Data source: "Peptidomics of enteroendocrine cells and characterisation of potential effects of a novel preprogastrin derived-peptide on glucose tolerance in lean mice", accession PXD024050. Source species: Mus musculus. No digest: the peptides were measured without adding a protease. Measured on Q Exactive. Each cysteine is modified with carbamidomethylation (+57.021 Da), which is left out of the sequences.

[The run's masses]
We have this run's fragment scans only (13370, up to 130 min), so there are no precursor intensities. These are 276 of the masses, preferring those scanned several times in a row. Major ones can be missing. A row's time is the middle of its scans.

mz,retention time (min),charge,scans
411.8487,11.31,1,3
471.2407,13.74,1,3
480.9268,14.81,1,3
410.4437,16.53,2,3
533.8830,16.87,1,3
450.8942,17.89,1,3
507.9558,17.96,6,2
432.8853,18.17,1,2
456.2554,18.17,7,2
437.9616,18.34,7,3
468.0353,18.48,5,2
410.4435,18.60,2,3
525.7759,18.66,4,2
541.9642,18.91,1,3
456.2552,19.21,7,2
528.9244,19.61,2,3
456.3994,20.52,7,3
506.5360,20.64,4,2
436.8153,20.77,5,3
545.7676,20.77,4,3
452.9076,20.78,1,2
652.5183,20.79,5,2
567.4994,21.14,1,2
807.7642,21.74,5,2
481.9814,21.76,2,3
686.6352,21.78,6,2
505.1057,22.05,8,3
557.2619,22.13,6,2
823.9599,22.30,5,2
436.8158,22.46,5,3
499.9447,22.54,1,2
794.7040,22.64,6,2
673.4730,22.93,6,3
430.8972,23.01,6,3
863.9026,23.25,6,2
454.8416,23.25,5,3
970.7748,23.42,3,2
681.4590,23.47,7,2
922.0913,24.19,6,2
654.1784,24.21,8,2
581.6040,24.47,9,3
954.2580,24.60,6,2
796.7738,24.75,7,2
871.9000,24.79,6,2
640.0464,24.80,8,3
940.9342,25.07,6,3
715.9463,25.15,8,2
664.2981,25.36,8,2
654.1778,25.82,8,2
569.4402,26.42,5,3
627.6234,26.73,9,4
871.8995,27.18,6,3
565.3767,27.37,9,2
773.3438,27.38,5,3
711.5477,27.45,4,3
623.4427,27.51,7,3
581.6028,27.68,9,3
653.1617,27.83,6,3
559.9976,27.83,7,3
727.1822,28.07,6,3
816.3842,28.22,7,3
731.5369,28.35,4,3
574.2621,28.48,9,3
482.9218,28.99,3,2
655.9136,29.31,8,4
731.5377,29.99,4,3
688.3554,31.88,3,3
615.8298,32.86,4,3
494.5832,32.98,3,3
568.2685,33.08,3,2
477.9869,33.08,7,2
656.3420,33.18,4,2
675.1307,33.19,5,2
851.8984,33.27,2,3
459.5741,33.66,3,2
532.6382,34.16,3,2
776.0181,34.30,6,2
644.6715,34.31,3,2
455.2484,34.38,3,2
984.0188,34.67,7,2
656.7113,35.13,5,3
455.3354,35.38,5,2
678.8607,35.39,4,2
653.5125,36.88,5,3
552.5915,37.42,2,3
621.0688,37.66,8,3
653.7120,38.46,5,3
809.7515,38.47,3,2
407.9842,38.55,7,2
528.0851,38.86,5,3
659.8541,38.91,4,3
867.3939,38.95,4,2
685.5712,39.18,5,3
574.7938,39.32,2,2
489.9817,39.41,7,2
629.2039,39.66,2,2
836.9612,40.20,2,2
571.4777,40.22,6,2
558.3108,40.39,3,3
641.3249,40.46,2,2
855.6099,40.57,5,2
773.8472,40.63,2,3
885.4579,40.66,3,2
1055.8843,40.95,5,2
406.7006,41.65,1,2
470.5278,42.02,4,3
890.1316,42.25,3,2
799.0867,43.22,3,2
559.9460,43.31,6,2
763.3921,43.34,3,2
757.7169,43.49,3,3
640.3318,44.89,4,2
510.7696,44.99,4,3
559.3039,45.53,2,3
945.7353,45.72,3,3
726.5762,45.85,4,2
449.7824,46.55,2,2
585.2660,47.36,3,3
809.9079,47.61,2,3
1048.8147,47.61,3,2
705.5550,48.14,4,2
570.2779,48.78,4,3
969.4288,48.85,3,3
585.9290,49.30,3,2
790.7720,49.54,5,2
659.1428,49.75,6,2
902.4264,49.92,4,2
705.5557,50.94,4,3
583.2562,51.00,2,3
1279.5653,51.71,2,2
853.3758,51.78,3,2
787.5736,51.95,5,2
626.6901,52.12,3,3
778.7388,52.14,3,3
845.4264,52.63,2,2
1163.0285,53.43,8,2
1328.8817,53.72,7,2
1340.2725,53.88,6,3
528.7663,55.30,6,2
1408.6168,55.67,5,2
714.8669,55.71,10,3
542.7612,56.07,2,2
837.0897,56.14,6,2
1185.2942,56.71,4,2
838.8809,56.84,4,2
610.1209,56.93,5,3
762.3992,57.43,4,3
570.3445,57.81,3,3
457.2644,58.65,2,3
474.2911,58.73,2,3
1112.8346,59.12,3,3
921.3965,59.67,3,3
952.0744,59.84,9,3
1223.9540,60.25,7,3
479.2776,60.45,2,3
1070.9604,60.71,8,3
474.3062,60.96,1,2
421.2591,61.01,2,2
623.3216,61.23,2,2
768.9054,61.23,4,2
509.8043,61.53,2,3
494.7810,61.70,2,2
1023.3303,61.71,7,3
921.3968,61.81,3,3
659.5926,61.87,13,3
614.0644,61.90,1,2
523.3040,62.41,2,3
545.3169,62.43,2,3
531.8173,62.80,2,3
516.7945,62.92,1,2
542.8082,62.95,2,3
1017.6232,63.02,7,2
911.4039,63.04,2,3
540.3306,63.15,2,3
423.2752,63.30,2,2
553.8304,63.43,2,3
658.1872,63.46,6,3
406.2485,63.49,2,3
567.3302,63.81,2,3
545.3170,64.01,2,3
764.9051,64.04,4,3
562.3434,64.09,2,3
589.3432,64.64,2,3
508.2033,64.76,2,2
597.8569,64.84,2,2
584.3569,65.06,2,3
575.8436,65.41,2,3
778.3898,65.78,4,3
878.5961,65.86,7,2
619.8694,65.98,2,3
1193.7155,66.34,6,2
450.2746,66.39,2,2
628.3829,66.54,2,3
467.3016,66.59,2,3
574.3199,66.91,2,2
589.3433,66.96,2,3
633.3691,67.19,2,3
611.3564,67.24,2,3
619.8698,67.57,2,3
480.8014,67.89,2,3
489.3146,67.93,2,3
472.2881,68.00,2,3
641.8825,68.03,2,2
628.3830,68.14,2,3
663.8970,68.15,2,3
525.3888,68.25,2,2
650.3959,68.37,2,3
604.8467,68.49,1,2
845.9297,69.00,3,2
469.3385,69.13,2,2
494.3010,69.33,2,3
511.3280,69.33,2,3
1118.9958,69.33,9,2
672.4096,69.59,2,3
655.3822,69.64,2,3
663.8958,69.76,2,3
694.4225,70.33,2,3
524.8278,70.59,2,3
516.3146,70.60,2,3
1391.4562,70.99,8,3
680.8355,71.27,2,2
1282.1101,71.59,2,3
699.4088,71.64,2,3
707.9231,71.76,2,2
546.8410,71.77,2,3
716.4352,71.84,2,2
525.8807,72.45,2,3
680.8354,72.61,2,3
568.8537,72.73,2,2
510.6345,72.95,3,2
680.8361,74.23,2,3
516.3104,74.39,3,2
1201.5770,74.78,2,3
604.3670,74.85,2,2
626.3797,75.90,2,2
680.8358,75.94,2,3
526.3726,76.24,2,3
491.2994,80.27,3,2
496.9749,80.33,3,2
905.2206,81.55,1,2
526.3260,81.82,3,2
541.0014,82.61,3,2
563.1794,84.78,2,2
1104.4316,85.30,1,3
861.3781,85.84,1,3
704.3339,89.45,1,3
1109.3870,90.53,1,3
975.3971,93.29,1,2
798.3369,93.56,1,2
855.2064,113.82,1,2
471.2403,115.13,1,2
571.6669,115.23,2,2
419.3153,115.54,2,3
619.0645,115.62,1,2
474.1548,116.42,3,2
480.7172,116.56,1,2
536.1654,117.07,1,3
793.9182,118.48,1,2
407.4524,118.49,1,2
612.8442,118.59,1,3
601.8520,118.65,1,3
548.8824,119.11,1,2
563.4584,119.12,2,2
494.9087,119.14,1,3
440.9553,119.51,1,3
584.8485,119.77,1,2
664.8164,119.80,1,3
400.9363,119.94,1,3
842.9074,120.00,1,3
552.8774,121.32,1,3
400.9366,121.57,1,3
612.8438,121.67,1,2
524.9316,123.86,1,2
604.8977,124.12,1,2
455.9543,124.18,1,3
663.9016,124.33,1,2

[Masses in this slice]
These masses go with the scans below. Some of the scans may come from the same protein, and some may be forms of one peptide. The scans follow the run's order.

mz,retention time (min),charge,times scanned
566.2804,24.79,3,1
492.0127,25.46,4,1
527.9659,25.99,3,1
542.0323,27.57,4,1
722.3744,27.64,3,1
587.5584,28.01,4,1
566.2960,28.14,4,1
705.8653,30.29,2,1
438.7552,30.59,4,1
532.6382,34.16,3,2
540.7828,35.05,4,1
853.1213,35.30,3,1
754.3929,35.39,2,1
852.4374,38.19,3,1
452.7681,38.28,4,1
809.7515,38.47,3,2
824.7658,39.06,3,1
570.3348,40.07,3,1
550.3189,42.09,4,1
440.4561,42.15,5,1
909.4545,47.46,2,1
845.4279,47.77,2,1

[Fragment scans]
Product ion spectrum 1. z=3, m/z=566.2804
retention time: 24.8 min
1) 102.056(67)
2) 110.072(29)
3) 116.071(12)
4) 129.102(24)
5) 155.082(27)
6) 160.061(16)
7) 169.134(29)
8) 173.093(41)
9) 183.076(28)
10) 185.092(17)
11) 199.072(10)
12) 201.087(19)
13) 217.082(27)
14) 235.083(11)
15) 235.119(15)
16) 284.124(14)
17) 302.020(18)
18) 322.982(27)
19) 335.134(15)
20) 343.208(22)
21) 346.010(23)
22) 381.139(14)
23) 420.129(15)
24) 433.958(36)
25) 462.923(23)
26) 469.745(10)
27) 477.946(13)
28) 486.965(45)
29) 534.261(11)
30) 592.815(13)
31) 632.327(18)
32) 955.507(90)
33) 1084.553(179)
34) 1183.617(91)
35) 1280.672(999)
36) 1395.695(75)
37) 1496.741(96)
Top hit: EATDPVEQRAQEAPR (secure)
From: Cholecystokinin (Cck, P09240)
Assigned peaks: 102.056 -> a1, 173.093 -> a2, 183.076 -> b2-H2O, 199.072 -> internal-TD-H2O, 201.087 -> b2, 217.082 -> internal-TD, 284.124 -> b3-H2O, 343.208 -> y3, 469.745 -> y8-NH3^2, 534.261 -> y9-NH3^2, 632.327 -> y11-NH3^2, 955.507 -> y8, 1084.553 -> y9, 1183.617 -> y10, 1280.672 -> y11, 1395.695 -> y12, 1496.741 -> y13

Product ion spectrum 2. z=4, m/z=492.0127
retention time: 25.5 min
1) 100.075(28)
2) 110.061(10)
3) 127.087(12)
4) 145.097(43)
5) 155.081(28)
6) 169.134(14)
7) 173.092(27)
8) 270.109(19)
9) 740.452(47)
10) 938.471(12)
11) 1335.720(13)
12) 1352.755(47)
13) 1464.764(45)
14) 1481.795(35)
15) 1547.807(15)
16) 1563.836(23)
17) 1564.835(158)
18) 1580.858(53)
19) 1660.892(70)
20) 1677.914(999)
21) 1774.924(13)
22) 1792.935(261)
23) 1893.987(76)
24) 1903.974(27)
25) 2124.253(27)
Top hit: ATDPVEQRAQEAPRRQL (probable)
From: Cholecystokinin (Cck, P09240)
Assigned peaks: 145.097 -> a2, 155.081 -> b2-H2O, 173.092 -> b2, 270.109 -> b3-H2O, 740.452 -> y6, 1335.720 -> y11-NH3, 1352.755 -> y11, 1464.764 -> y12-NH3, 1481.795 -> y12, 1563.836 -> y13-NH3, 1580.858 -> y13, 1660.892 -> y14-NH3, 1677.914 -> y14, 1774.924 -> y15-H2O, 1792.935 -> y15, 1893.987 -> y16

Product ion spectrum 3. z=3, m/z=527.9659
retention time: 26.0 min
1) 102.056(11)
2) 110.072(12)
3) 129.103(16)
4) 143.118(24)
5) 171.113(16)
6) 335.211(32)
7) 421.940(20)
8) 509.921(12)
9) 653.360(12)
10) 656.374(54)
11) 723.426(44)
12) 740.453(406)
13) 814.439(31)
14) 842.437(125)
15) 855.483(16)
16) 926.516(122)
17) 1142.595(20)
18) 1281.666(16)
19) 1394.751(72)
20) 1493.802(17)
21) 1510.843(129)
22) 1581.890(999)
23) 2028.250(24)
Top hit: AVLRTDGEPRARLGA (probable)
From: Cholecystokinin (Cck, P09240)
Assigned peaks: 102.056 -> immonium E, 143.118 -> a2, 171.113 -> b2, 653.360 -> b12-NH3^2, 656.374 -> b6, 723.426 -> y7-NH3, 740.453 -> y7, 814.439 -> a8, 842.437 -> b8, 926.516 -> y9, 1142.595 -> y11, 1281.666 -> y12-NH3, 1394.751 -> y13-NH3, 1510.843 -> y14, 1581.890 -> precursor

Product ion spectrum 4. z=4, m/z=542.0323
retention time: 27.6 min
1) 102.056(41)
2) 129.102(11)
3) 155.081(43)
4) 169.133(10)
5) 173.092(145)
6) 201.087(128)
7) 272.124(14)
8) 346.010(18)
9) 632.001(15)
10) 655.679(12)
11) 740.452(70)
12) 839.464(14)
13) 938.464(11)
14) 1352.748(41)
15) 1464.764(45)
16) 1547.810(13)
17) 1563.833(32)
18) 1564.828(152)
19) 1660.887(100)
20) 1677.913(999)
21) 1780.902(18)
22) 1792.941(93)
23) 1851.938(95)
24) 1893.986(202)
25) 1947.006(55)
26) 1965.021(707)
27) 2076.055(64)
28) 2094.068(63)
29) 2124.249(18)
Against scan 2, this peptide measures about 200.08 Da heavier. Shared peaks include that scan's y6, y11, y14, y15 and y16.
Top hit: AEATDPVEQRAQEAPRRQL (probable)
From: Cholecystokinin (Cck, P09240)
Assigned peaks: 102.056 -> immonium E, 173.092 -> a2, 201.087 -> b2, 272.124 -> b3, 632.001 -> y16^3, 655.679 -> y17^3, 740.452 -> y6, 839.464 -> y14^2, 1352.748 -> y11, 1464.764 -> y12-NH3, 1563.833 -> y13-NH3, 1660.887 -> y14-NH3, 1677.913 -> y14, 1792.941 -> y15, 1893.986 -> y16, 1947.006 -> y17-H2O, 1965.021 -> y17, 2076.055 -> y18-H2O, 2094.068 -> y18

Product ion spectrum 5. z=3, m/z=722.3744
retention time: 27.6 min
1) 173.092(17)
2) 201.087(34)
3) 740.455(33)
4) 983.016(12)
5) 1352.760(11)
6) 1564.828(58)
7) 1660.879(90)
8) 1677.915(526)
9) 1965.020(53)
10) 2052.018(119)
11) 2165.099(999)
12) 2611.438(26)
The same neutral mass as scan 4, in a different charge state and at about the same time. Shared peaks include scan 4's b2, y6, y11, y14 and y17.
Top hit: AEATDPVEQRAQEAPRRQL (uncertain)
From: Cholecystokinin (Cck, P09240), if the peptide is right
Assigned peaks: 173.092 -> a2, 201.087 -> b2, 740.455 -> y6, 983.016 -> y17^2, 1352.760 -> y11, 1660.879 -> y14-NH3, 1677.915 -> y14, 1965.020 -> y17, 2165.099 -> precursor

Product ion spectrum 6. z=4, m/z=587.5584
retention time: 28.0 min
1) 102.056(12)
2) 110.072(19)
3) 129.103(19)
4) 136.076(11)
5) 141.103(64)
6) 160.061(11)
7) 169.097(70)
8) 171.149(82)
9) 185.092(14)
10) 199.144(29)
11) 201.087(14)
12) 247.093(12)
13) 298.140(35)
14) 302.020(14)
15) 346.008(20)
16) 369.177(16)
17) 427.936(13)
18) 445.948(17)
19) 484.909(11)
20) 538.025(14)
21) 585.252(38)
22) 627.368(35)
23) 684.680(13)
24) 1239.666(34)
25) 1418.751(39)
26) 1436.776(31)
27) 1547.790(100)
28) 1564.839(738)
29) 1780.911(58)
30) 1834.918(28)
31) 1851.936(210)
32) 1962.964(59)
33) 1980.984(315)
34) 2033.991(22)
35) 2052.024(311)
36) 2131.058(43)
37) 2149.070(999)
Top hit: VVPAEATDPVEQRAQEAPRRQ (probable)
From: Cholecystokinin (Cck, P09240)
Assigned peaks: 102.056 -> immonium E, 141.103 -> internal-PA-CO, 169.097 -> internal-PA, 171.149 -> a2, 199.144 -> b2, 201.087 -> internal-AE, 298.140 -> internal-PAE, 369.177 -> internal-PAEA, 538.025 -> y19^4, 585.252 -> internal-PAEATD, 627.368 -> y5, 684.680 -> y18^3, 1239.666 -> y10, 1547.790 -> y13-NH3, 1564.839 -> y13, 1780.911 -> y15, 1834.918 -> y16-NH3, 1851.936 -> y16, 1962.964 -> y17-H2O, 1980.984 -> y17, 2033.991 -> y18-H2O, 2052.024 -> y18, 2131.058 -> y19-H2O, 2149.070 -> y19

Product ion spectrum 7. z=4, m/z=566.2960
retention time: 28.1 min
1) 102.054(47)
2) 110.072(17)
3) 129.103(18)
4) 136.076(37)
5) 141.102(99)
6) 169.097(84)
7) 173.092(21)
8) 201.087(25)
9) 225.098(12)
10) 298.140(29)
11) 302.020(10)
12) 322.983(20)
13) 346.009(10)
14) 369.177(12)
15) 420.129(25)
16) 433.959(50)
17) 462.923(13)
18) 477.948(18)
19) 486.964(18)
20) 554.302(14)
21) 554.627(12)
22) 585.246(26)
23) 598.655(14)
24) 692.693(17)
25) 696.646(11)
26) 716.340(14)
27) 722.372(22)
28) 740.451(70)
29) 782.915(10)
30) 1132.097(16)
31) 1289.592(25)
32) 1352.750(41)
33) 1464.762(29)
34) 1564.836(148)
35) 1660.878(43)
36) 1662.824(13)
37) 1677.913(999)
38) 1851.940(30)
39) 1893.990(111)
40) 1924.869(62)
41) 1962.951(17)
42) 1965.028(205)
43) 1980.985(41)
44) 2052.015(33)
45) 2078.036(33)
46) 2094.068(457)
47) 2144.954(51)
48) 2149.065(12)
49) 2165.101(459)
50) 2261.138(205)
Against scan 4, this peptide measures about 97.05 Da heavier. Recurring here: scan 4's y6, y11, y14, y16, y17 and y18. Moved by the same mass: scan 4's b2 to 298.140 (b3 here), b3 to 369.177 (b4 here).
Top hit: PAEATDPVEQRAQEAPRRQL (probable)
From: Cholecystokinin (Cck, P09240)
Assigned peaks: 102.054 -> immonium E, 141.102 -> a2, 169.097 -> b2, 173.092 -> internal-AT, 201.087 -> internal-AE, 298.140 -> b3, 369.177 -> b4, 585.246 -> b6, 722.372 -> y19^3, 740.451 -> y6, 1352.750 -> y11, 1464.762 -> y12-NH3, 1660.878 -> y14-NH3, 1677.913 -> y14, 1893.990 -> y16, 1965.028 -> y17, 2094.068 -> y18, 2165.101 -> y19

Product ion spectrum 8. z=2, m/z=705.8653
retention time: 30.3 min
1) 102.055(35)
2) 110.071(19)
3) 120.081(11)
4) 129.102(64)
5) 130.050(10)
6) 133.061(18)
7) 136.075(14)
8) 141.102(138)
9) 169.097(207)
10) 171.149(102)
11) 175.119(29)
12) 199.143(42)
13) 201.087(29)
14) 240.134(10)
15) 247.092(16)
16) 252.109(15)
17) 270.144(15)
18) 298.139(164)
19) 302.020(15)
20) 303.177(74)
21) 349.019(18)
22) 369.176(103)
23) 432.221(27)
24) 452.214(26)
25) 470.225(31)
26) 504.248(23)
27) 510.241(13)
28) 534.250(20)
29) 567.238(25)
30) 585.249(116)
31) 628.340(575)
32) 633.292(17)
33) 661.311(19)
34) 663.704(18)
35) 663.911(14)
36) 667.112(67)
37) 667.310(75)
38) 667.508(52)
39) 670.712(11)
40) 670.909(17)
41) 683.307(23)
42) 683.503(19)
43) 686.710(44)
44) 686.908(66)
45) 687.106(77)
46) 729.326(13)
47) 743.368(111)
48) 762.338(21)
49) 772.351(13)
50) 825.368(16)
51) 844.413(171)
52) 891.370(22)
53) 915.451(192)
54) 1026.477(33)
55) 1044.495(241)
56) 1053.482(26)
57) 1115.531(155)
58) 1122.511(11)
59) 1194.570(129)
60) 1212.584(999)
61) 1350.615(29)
Against scan 6, this peptide measures about 936.49 Da lighter. The peaks in common include that scan's b2. Shifted by that mass: scan 6's y10 to 303.177 (y2 here), y13 to 628.340 (y5 here), y15 to 844.413 (y7 here), y16 to 915.451 (y8 here), y17 to 1044.495 (y9 here).
Top hit: VVPAEATDPVEQR (secure)
From: Cholecystokinin (Cck, P09240)
Assigned peaks: 102.055 -> immonium E, 141.102 -> internal-PA-CO, 169.097 -> internal-PA, 171.149 -> a2, 175.119 -> y1, 199.143 -> b2, 201.087 -> internal-AE, 298.139 -> internal-PAE, 303.177 -> y2, 369.176 -> internal-PAEA, 432.221 -> y3, 470.225 -> internal-PAEAT, 585.249 -> internal-PAEATD, 628.340 -> y5, 743.368 -> y6, 844.413 -> y7, 915.451 -> y8, 1026.477 -> y9-H2O, 1044.495 -> y9, 1115.531 -> y10, 1194.570 -> y11-H2O, 1212.584 -> y11

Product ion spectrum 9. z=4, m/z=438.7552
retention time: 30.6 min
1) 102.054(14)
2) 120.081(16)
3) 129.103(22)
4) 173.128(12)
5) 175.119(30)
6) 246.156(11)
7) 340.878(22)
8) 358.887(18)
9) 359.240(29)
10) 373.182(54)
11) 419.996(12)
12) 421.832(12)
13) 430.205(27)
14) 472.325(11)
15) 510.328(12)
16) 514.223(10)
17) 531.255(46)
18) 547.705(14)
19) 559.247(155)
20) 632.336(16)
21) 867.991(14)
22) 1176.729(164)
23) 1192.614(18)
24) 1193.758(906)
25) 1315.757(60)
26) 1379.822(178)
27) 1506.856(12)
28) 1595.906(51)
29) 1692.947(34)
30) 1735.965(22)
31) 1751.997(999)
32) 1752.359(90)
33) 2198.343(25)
Top hit: RTDGEPRARLGALLAR (secure)
From: Cholecystokinin (Cck, P09240)
Assigned peaks: 102.054 -> immonium E, 175.119 -> y1, 246.156 -> y2, 359.240 -> y3, 373.182 -> b3, 430.205 -> b4, 472.325 -> y4, 531.255 -> a5, 559.247 -> b5, 632.336 -> b12-NH3^2, 1176.729 -> y11-NH3, 1192.614 -> b11-NH3, 1193.758 -> y11, 1379.822 -> y13, 1506.856 -> b14, 1595.906 -> y15, 1751.997 -> precursor

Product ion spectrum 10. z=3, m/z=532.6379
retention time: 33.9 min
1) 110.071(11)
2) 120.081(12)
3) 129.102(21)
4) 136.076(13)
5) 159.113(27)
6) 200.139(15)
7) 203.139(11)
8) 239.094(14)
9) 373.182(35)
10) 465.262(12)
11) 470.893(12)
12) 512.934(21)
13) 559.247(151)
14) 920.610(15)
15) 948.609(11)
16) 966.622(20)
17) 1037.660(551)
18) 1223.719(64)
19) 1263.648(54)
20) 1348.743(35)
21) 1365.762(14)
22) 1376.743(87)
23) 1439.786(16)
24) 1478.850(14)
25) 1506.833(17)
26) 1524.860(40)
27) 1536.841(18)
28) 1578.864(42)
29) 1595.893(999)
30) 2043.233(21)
Against scan 9, the neutral mass is about 156.10 Da lighter. Shared peaks include scan 9's b3 and b5. Shifted by that mass: scan 9's y3 to 203.139 (y2 here), y11 to 1037.660 (y10 here), y13 to 1223.719 (y12 here), y15 to 1439.786 (y14 here).
Top hit: RTDGEPRARLGALLA (probable)
From: Cholecystokinin (Cck, P09240)
Assigned peaks: 203.139 -> y2, 373.182 -> b3, 559.247 -> b5, 1037.660 -> y10, 1223.719 -> y12, 1263.648 -> b12-NH3, 1376.743 -> b13-NH3, 1439.786 -> y14, 1595.893 -> precursor

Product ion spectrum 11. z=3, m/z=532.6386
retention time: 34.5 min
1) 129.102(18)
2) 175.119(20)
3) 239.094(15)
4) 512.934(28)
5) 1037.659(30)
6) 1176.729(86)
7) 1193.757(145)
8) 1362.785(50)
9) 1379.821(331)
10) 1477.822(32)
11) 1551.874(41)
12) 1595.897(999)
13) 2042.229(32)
Against scan 9, this peptide measures about 156.10 Da lighter. The peaks in common include scan 9's y1, y11 and y13.
Top hit: TDGEPRARLGALLAR (uncertain)
From: Cholecystokinin (Cck, P09240), if the peptide is right
Assigned peaks: 175.119 -> y1, 1176.729 -> y11-NH3, 1193.757 -> y11, 1362.785 -> y13-NH3, 1379.821 -> y13, 1477.822 -> y14-NH3, 1595.897 -> precursor

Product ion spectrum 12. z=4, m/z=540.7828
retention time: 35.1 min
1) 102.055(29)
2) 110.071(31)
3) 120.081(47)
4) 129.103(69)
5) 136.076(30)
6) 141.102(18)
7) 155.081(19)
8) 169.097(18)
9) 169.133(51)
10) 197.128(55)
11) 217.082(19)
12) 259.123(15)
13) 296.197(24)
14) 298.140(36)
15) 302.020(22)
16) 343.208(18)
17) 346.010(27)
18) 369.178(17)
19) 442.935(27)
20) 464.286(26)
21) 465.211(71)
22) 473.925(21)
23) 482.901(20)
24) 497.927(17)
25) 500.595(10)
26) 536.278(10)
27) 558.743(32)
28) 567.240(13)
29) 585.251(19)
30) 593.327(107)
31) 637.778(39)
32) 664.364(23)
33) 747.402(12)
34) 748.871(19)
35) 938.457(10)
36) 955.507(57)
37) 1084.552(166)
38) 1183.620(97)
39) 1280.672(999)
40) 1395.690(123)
Against scan 1, the neutral mass is about 463.28 Da heavier. Shared peaks include that scan's y3, y8, y9, y10, y11 and y12. Moved by the same mass: that scan's b2 to 664.364 (b7 here).
Top hit: PVVPAEATDPVEQRAQEAPR (secure)
From: Cholecystokinin (Cck, P09240)
Assigned peaks: 102.055 -> immonium E, 141.102 -> internal-PA-CO, 169.097 -> internal-PA, 169.133 -> a2, 197.128 -> b2, 217.082 -> internal-TD, 296.197 -> b3, 298.140 -> internal-PAE, 343.208 -> y3, 369.178 -> internal-PAEA, 464.286 -> b5, 536.278 -> precursor-H2O^4, 585.251 -> internal-PAEATD, 593.327 -> b6, 664.364 -> b7, 747.402 -> b8-H2O, 748.871 -> y13^2, 955.507 -> y8, 1084.552 -> y9, 1183.620 -> y10, 1280.672 -> y11, 1395.690 -> y12

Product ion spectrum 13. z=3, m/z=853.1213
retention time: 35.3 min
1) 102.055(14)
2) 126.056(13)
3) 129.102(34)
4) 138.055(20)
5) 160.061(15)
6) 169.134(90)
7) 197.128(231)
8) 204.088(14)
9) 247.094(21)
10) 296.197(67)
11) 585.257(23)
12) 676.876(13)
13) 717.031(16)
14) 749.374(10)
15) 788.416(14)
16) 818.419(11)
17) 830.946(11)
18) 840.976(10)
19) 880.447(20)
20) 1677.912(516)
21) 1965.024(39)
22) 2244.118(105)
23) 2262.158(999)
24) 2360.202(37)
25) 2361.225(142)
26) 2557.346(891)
Compared with scan 7, this peptide measures about 295.19 Da heavier. The peaks in common include scan 7's y14 and y17. Shifted by that mass: scan 7's b6 to 880.447 (b9 here).
Top hit: PVVPAEATDPVEQRAQEAPRRQL (uncertain)
From: Cholecystokinin (Cck, P09240), if the peptide is right
Assigned peaks: 102.055 -> immonium E, 169.134 -> a2, 197.128 -> b2, 296.197 -> b3, 676.876 -> y11^2, 830.946 -> y14-NH3^2, 880.447 -> b9, 1677.912 -> y14, 1965.024 -> y17, 2262.158 -> y20, 2361.225 -> y21, 2557.346 -> precursor

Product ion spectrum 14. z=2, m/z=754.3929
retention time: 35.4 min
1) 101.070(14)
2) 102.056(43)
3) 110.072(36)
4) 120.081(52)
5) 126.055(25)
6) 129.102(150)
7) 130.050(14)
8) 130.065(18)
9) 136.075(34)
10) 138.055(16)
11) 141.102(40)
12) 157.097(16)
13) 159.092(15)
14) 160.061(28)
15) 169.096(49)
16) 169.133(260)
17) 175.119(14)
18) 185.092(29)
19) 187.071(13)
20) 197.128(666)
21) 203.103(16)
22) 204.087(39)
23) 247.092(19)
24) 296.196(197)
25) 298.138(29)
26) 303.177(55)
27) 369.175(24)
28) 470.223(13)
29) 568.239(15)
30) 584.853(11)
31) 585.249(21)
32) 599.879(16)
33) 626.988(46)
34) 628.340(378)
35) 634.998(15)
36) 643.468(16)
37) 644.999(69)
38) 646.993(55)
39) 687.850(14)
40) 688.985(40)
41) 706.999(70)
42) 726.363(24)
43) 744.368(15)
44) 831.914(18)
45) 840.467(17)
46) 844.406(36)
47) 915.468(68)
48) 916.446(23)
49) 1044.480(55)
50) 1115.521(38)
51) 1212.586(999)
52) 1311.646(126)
Against scan 8, the neutral mass is about 97.06 Da heavier. Recurring here: scan 8's y1, y2, y5, y7, y8, y9, y10 and y11. Moved by the same mass: scan 8's b2 to 296.196 (b3 here).
Top hit: PVVPAEATDPVEQR (secure)
From: Cholecystokinin (Cck, P09240)
Assigned peaks: 101.070 -> immonium Q, 102.056 -> immonium E, 141.102 -> internal-PA-CO, 169.096 -> internal-PA, 169.133 -> a2, 175.119 -> y1, 197.128 -> b2, 296.196 -> b3, 298.138 -> internal-PAE, 303.177 -> y2, 369.175 -> internal-PAEA, 470.223 -> internal-PAEAT, 585.249 -> internal-PAEATD, 628.340 -> y5, 844.406 -> y7, 915.468 -> y8, 1044.480 -> y9, 1115.521 -> y10, 1212.586 -> y11, 1311.646 -> y12

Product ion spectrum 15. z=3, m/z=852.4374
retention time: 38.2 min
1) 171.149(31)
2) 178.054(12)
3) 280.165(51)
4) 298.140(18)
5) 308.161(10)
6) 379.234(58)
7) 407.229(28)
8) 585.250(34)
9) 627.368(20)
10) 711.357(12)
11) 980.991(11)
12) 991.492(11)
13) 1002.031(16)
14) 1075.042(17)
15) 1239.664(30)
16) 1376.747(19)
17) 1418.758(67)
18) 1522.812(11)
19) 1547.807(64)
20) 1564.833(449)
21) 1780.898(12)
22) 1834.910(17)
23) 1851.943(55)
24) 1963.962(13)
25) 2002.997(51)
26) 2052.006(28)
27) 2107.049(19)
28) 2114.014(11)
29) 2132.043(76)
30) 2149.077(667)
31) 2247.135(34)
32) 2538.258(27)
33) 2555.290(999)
Relative to scan 6, this peptide measures about 208.09 Da heavier. Shared peaks include scan 6's y5, y10, y13, y15, y16, y18 and y19. Moved by the same mass: scan 6's b2 to 407.229 (b4 here).
Top hit: (pyro)-QPVVPAEATDPVEQRAQEAPRRQ (probable)
From: Cholecystokinin (Cck, P09240)
Assigned peaks: 280.165 -> a3, 298.140 -> internal-PAE, 308.161 -> b3, 379.234 -> a4, 407.229 -> b4, 585.250 -> internal-PAEATD, 627.368 -> y5, 1075.042 -> y19^2, 1239.664 -> y10, 1547.807 -> y13-NH3, 1564.833 -> y13, 1780.898 -> y15, 1834.910 -> y16-NH3, 1851.943 -> y16, 1963.962 -> y17-NH3, 2052.006 -> y18, 2132.043 -> y19-NH3, 2149.077 -> y19, 2555.290 -> precursor

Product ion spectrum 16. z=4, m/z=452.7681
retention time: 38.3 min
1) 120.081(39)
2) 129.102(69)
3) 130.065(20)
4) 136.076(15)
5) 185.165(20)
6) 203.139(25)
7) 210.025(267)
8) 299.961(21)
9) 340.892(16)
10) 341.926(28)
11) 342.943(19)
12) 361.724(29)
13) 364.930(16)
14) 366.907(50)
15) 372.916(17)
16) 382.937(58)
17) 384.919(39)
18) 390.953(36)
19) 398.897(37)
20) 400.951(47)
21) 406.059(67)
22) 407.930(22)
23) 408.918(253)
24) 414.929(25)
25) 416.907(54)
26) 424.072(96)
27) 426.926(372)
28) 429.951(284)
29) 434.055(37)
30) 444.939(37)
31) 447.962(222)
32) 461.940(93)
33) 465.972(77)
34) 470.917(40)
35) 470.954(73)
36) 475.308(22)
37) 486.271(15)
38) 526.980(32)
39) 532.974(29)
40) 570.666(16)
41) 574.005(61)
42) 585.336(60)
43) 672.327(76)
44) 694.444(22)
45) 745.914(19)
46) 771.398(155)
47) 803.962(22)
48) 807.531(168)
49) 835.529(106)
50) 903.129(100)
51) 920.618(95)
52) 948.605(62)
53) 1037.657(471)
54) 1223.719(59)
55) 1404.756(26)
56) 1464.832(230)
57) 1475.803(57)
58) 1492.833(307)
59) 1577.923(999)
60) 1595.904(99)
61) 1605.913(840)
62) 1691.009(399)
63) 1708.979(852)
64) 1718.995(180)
Against scan 10, the neutral mass is about 212.15 Da heavier. Recurring here: that scan's y2, y10 and y12. Shifted by that mass: scan 10's b3 to 585.336 (b5 here), b5 to 771.398 (b7 here).
Top hit: VLRTDGEPRARLGALLA (probable)
From: Cholecystokinin (Cck, P09240)
Assigned peaks: 185.165 -> a2, 203.139 -> y2, 585.336 -> b5, 771.398 -> b7, 1037.657 -> y10, 1223.719 -> y12, 1404.756 -> b13-NH3, 1464.832 -> a14, 1475.803 -> b14-NH3, 1492.833 -> b14, 1577.923 -> a15, 1595.904 -> y15, 1605.913 -> b15, 1691.009 -> a16, 1708.979 -> y16, 1718.995 -> b16

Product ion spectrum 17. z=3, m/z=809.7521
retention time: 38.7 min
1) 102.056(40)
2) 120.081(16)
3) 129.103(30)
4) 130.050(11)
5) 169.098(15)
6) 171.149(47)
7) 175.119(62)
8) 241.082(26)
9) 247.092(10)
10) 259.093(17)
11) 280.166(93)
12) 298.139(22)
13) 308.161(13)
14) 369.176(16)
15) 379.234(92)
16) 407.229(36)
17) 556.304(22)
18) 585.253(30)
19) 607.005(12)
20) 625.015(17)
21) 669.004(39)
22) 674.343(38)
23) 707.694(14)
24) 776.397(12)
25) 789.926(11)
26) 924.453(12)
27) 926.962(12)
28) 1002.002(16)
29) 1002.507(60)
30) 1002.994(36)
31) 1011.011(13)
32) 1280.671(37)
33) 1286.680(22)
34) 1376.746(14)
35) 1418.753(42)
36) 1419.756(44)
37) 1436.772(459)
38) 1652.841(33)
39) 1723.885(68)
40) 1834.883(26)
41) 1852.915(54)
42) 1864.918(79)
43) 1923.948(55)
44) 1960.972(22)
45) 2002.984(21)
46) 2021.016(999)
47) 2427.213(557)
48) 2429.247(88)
Compared with scan 15, the neutral mass is about 128.06 Da lighter. Shared peaks include that scan's b3 and b4. Moved by the same mass: scan 15's y13 to 1436.772 (y12 here), y15 to 1652.841 (y14 here), y16 to 1723.885 (y15 here), y18 to 1923.948 (y17 here), y19 to 2021.016 (y18 here).
Top hit: (pyro)-QPVVPAEATDPVEQRAQEAPRR (probable)
From: Cholecystokinin (Cck, P09240)
Assigned peaks: 102.056 -> immonium E, 169.098 -> internal-PA, 175.119 -> y1, 280.166 -> a3, 298.139 -> internal-PAE, 308.161 -> b3, 369.176 -> internal-PAEA, 379.234 -> a4, 407.229 -> b4, 556.304 -> y9^2, 585.253 -> internal-PAEATD, 776.397 -> y13^2, 926.962 -> y16^2, 1002.002 -> y18-H2O^2, 1002.507 -> y18-NH3^2, 1011.011 -> y18^2, 1418.753 -> y12-H2O, 1419.756 -> y12-NH3, 1436.772 -> y12, 1652.841 -> y14, 1723.885 -> y15, 1852.915 -> y16, 1923.948 -> y17, 2002.984 -> y18-H2O, 2021.016 -> y18

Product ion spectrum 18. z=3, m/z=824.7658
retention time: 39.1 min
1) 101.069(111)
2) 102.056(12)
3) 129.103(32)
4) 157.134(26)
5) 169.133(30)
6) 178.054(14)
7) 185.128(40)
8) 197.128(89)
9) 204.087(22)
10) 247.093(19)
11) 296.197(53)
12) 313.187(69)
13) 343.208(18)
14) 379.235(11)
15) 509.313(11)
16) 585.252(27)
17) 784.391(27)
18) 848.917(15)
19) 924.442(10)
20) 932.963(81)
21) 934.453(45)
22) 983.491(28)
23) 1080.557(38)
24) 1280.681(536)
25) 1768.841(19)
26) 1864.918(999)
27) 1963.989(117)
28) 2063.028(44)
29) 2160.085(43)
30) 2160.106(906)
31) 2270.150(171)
Against scan 12, this peptide measures about 312.17 Da heavier. Shared peaks include that scan's y3 and y11. Shifted by that mass: scan 12's b2 to 509.313 (b5 here).
Top hit: LAQPVVPAEATDPVEQRAQEAPR (probable)
From: Cholecystokinin (Cck, P09240)
Assigned peaks: 102.056 -> immonium E, 157.134 -> a2, 169.133 -> internal-PV-CO, 185.128 -> b2, 197.128 -> internal-PV, 296.197 -> internal-PVV, 313.187 -> b3, 343.208 -> y3, 509.313 -> b5, 585.252 -> internal-PAEATD, 784.391 -> y14^2, 848.917 -> y15^2, 924.442 -> y17-NH3^2, 932.963 -> y17^2, 1080.557 -> y20^2, 1280.681 -> y11, 1864.918 -> y17, 1963.989 -> y18, 2160.106 -> y20, 2270.150 -> y21-H2O

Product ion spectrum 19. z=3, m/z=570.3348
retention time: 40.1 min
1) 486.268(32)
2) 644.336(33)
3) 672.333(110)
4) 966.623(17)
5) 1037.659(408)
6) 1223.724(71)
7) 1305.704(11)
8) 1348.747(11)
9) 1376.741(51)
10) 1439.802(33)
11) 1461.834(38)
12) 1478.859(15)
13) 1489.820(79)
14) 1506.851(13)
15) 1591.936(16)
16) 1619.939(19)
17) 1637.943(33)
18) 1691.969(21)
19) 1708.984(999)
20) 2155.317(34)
Against scan 16, this peptide measures about 99.06 Da lighter. The peaks in common include scan 16's y10 and y12. Moved by the same mass: that scan's b5 to 486.268 (b4 here), b7 to 672.333 (b6 here), b15 to 1506.851 (b14 here), b16 to 1619.939 (b15 here).
Top hit: LRTDGEPRARLGALLA (probable)
From: Cholecystokinin (Cck, P09240)
Assigned peaks: 486.268 -> b4, 644.336 -> a6, 672.333 -> b6, 1037.659 -> y10, 1223.724 -> y12, 1305.704 -> b12-NH3, 1376.741 -> b13-NH3, 1439.802 -> y14, 1478.859 -> a14, 1489.820 -> b14-NH3, 1506.851 -> b14, 1591.936 -> a15, 1619.939 -> b15, 1708.984 -> precursor

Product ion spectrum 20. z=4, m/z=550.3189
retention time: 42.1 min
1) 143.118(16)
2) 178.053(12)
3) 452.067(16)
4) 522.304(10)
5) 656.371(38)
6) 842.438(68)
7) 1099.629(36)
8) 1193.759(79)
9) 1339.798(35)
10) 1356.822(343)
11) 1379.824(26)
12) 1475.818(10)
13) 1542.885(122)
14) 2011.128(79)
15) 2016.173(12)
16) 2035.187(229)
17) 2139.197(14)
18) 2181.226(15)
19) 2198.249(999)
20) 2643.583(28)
Relative to scan 3, this peptide measures about 616.37 Da heavier. Shared peaks include that scan's b6 and b8. Moved by the same mass: scan 3's y7 to 1356.822 (y12 here), y9 to 1542.885 (y14 here).
Top hit: AVLRTDGEPRARLGALLARY (uncertain)
From: Cholecystokinin (Cck, P09240), if the peptide is right
Assigned peaks: 143.118 -> a2, 522.304 -> y4, 656.371 -> b6, 842.438 -> b8, 1099.629 -> precursor^2, 1339.798 -> y12-NH3, 1356.822 -> y12, 1475.818 -> b14-NH3, 1542.885 -> y14, 2011.128 -> y18-NH3, 2198.249 -> precursor

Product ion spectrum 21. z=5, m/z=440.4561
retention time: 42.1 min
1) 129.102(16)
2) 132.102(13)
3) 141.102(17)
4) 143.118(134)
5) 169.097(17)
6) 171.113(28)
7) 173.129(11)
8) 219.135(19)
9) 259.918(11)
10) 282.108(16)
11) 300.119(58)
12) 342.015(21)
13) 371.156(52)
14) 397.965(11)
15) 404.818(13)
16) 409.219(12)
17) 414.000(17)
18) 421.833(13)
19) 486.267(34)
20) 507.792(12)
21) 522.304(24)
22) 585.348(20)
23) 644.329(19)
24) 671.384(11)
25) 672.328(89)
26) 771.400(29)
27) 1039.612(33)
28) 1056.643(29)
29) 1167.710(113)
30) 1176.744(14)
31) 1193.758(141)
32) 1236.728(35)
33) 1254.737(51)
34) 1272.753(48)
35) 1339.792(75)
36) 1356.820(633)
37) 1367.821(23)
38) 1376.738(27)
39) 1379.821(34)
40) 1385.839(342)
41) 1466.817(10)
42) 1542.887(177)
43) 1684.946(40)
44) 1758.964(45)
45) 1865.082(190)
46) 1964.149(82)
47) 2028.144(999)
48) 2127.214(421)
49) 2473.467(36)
Against scan 3, this peptide measures about 616.37 Da heavier. The peaks in common include scan 3's b2. Shifted by that mass: that scan's y7 to 1356.820 (y12 here), y9 to 1542.887 (y14 here), y11 to 1758.964 (y16 here), y14 to 2127.214 (y19 here).
Top hit: AVLRTDGEPRARLGALLARY (probable)
From: Cholecystokinin (Cck, P09240)
Assigned peaks: 143.118 -> a2, 171.113 -> b2, 409.219 -> y3, 486.267 -> internal-LRTD, 522.304 -> y4, 1339.792 -> y12-NH3, 1356.820 -> y12, 1542.887 -> y14, 1758.964 -> y16, 2028.144 -> y18, 2127.214 -> y19

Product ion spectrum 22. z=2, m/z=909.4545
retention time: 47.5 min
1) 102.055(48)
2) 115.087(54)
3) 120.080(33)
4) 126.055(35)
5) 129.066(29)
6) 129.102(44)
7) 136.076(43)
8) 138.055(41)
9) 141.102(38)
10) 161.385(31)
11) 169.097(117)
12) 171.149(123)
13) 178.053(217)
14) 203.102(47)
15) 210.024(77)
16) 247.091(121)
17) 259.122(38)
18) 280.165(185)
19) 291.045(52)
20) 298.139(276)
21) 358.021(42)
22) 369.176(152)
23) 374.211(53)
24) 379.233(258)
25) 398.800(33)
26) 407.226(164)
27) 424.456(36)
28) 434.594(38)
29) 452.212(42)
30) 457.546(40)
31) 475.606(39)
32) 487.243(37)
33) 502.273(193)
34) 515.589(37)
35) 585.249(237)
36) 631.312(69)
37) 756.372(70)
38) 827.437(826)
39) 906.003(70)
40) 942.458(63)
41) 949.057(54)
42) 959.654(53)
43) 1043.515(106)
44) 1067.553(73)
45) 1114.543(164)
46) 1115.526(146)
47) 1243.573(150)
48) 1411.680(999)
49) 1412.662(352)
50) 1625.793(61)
Against scan 17, this peptide measures about 609.34 Da lighter. Recurring here: scan 17's b4. Moved by the same mass: that scan's y12 to 827.437 (y7 here), y14 to 1043.515 (y9 here), y15 to 1114.543 (y10 here), y16 to 1243.573 (y11 here), y18 to 1411.680 (y13 here).
Top hit: (pyro)-QPVVPAEATDPVEQRAQ (secure)
From: Cholecystokinin (Cck, P09240)
Assigned peaks: 102.055 -> immonium E, 129.066 -> y1-H2O, 141.102 -> internal-PA-CO, 169.097 -> internal-PA, 280.165 -> a3, 298.139 -> internal-PAE, 369.176 -> internal-PAEA, 374.211 -> y3, 379.233 -> a4, 407.226 -> b4, 487.243 -> b5-NH3, 502.273 -> y4, 585.249 -> internal-PAEATD, 631.312 -> y5, 827.437 -> y7, 942.458 -> y8, 1043.515 -> y9, 1114.543 -> y10, 1243.573 -> y11, 1411.680 -> y13

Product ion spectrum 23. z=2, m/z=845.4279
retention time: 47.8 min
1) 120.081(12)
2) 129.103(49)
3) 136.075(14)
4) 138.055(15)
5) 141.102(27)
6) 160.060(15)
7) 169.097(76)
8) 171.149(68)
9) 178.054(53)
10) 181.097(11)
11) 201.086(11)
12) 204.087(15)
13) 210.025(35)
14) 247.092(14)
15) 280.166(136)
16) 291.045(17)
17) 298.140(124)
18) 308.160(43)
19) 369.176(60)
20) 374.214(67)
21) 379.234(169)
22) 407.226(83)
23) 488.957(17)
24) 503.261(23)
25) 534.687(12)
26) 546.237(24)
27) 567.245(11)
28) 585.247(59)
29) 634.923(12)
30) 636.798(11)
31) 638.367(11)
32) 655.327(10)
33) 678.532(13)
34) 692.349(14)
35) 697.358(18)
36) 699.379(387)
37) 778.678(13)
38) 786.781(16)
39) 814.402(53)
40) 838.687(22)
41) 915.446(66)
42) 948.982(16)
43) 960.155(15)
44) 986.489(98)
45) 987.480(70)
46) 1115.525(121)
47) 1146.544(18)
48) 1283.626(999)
Against scan 22, this peptide measures about 128.05 Da lighter. The peaks in common include that scan's b4. Moved by the same mass: that scan's y4 to 374.214 (y3 here), y5 to 503.261 (y4 here), y7 to 699.379 (y6 here), y8 to 814.402 (y7 here), y9 to 915.446 (y8 here).
Top hit: (pyro)-QPVVPAEATDPVEQRA (secure)
From: Cholecystokinin (Cck, P09240)
Assigned peaks: 141.102 -> internal-PA-CO, 169.097 -> internal-PA, 181.097 -> a2, 201.086 -> internal-AE, 280.166 -> a3, 298.140 -> internal-PAE, 308.160 -> b3, 369.176 -> internal-PAEA, 374.214 -> y3, 379.234 -> a4, 407.226 -> b4, 503.261 -> y4, 585.247 -> internal-PAEATD, 699.379 -> y6, 814.402 -> y7, 915.446 -> y8, 986.489 -> y9, 1115.525 -> y10, 1283.626 -> y12

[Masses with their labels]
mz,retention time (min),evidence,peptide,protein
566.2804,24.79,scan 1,EATDPVEQRAQEAPR,Cck
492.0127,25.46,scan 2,ATDPVEQRAQEAPRRQL,Cck
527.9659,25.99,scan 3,AVLRTDGEPRARLGA,Cck
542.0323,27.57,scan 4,AEATDPVEQRAQEAPRRQL,Cck
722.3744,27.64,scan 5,AEATDPVEQRAQEAPRRQL (uncertain),"Cck, if the peptide is right"
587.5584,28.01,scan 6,VVPAEATDPVEQRAQEAPRRQ,Cck
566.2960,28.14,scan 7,PAEATDPVEQRAQEAPRRQL,Cck
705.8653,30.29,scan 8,VVPAEATDPVEQR,Cck
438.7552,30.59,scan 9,RTDGEPRARLGALLAR,Cck
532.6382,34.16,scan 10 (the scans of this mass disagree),RTDGEPRARLGALLA,Cck
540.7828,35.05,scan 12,PVVPAEATDPVEQRAQEAPR,Cck
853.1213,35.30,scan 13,PVVPAEATDPVEQRAQEAPRRQL (uncertain),"Cck, if the peptide is right"
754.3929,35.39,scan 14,PVVPAEATDPVEQR,Cck
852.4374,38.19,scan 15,(pyro)-QPVVPAEATDPVEQRAQEAPRRQ,Cck
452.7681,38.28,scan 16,VLRTDGEPRARLGALLA,Cck
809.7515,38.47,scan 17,(pyro)-QPVVPAEATDPVEQRAQEAPRR,Cck
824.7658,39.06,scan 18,LAQPVVPAEATDPVEQRAQEAPR,Cck
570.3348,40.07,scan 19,LRTDGEPRARLGALLA,Cck
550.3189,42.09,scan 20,AVLRTDGEPRARLGALLARY (uncertain),"Cck, if the peptide is right"
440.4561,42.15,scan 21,AVLRTDGEPRARLGALLARY,Cck
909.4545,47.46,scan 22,(pyro)-QPVVPAEATDPVEQRAQ,Cck
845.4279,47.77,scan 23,(pyro)-QPVVPAEATDPVEQRA,Cck

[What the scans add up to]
- Scans 1, 2, 3, 4, 6, 7, 8, 9, 10, 12, 14, 15, 16, 17, 18, 19, 21, 22 and 23: 19 peptides of Cholecystokinin (Cck, P09240). These scans cover residues 19-44 and 46-65 of its 115 residues. Scans 5, 11, 13 and 20 may belong here too.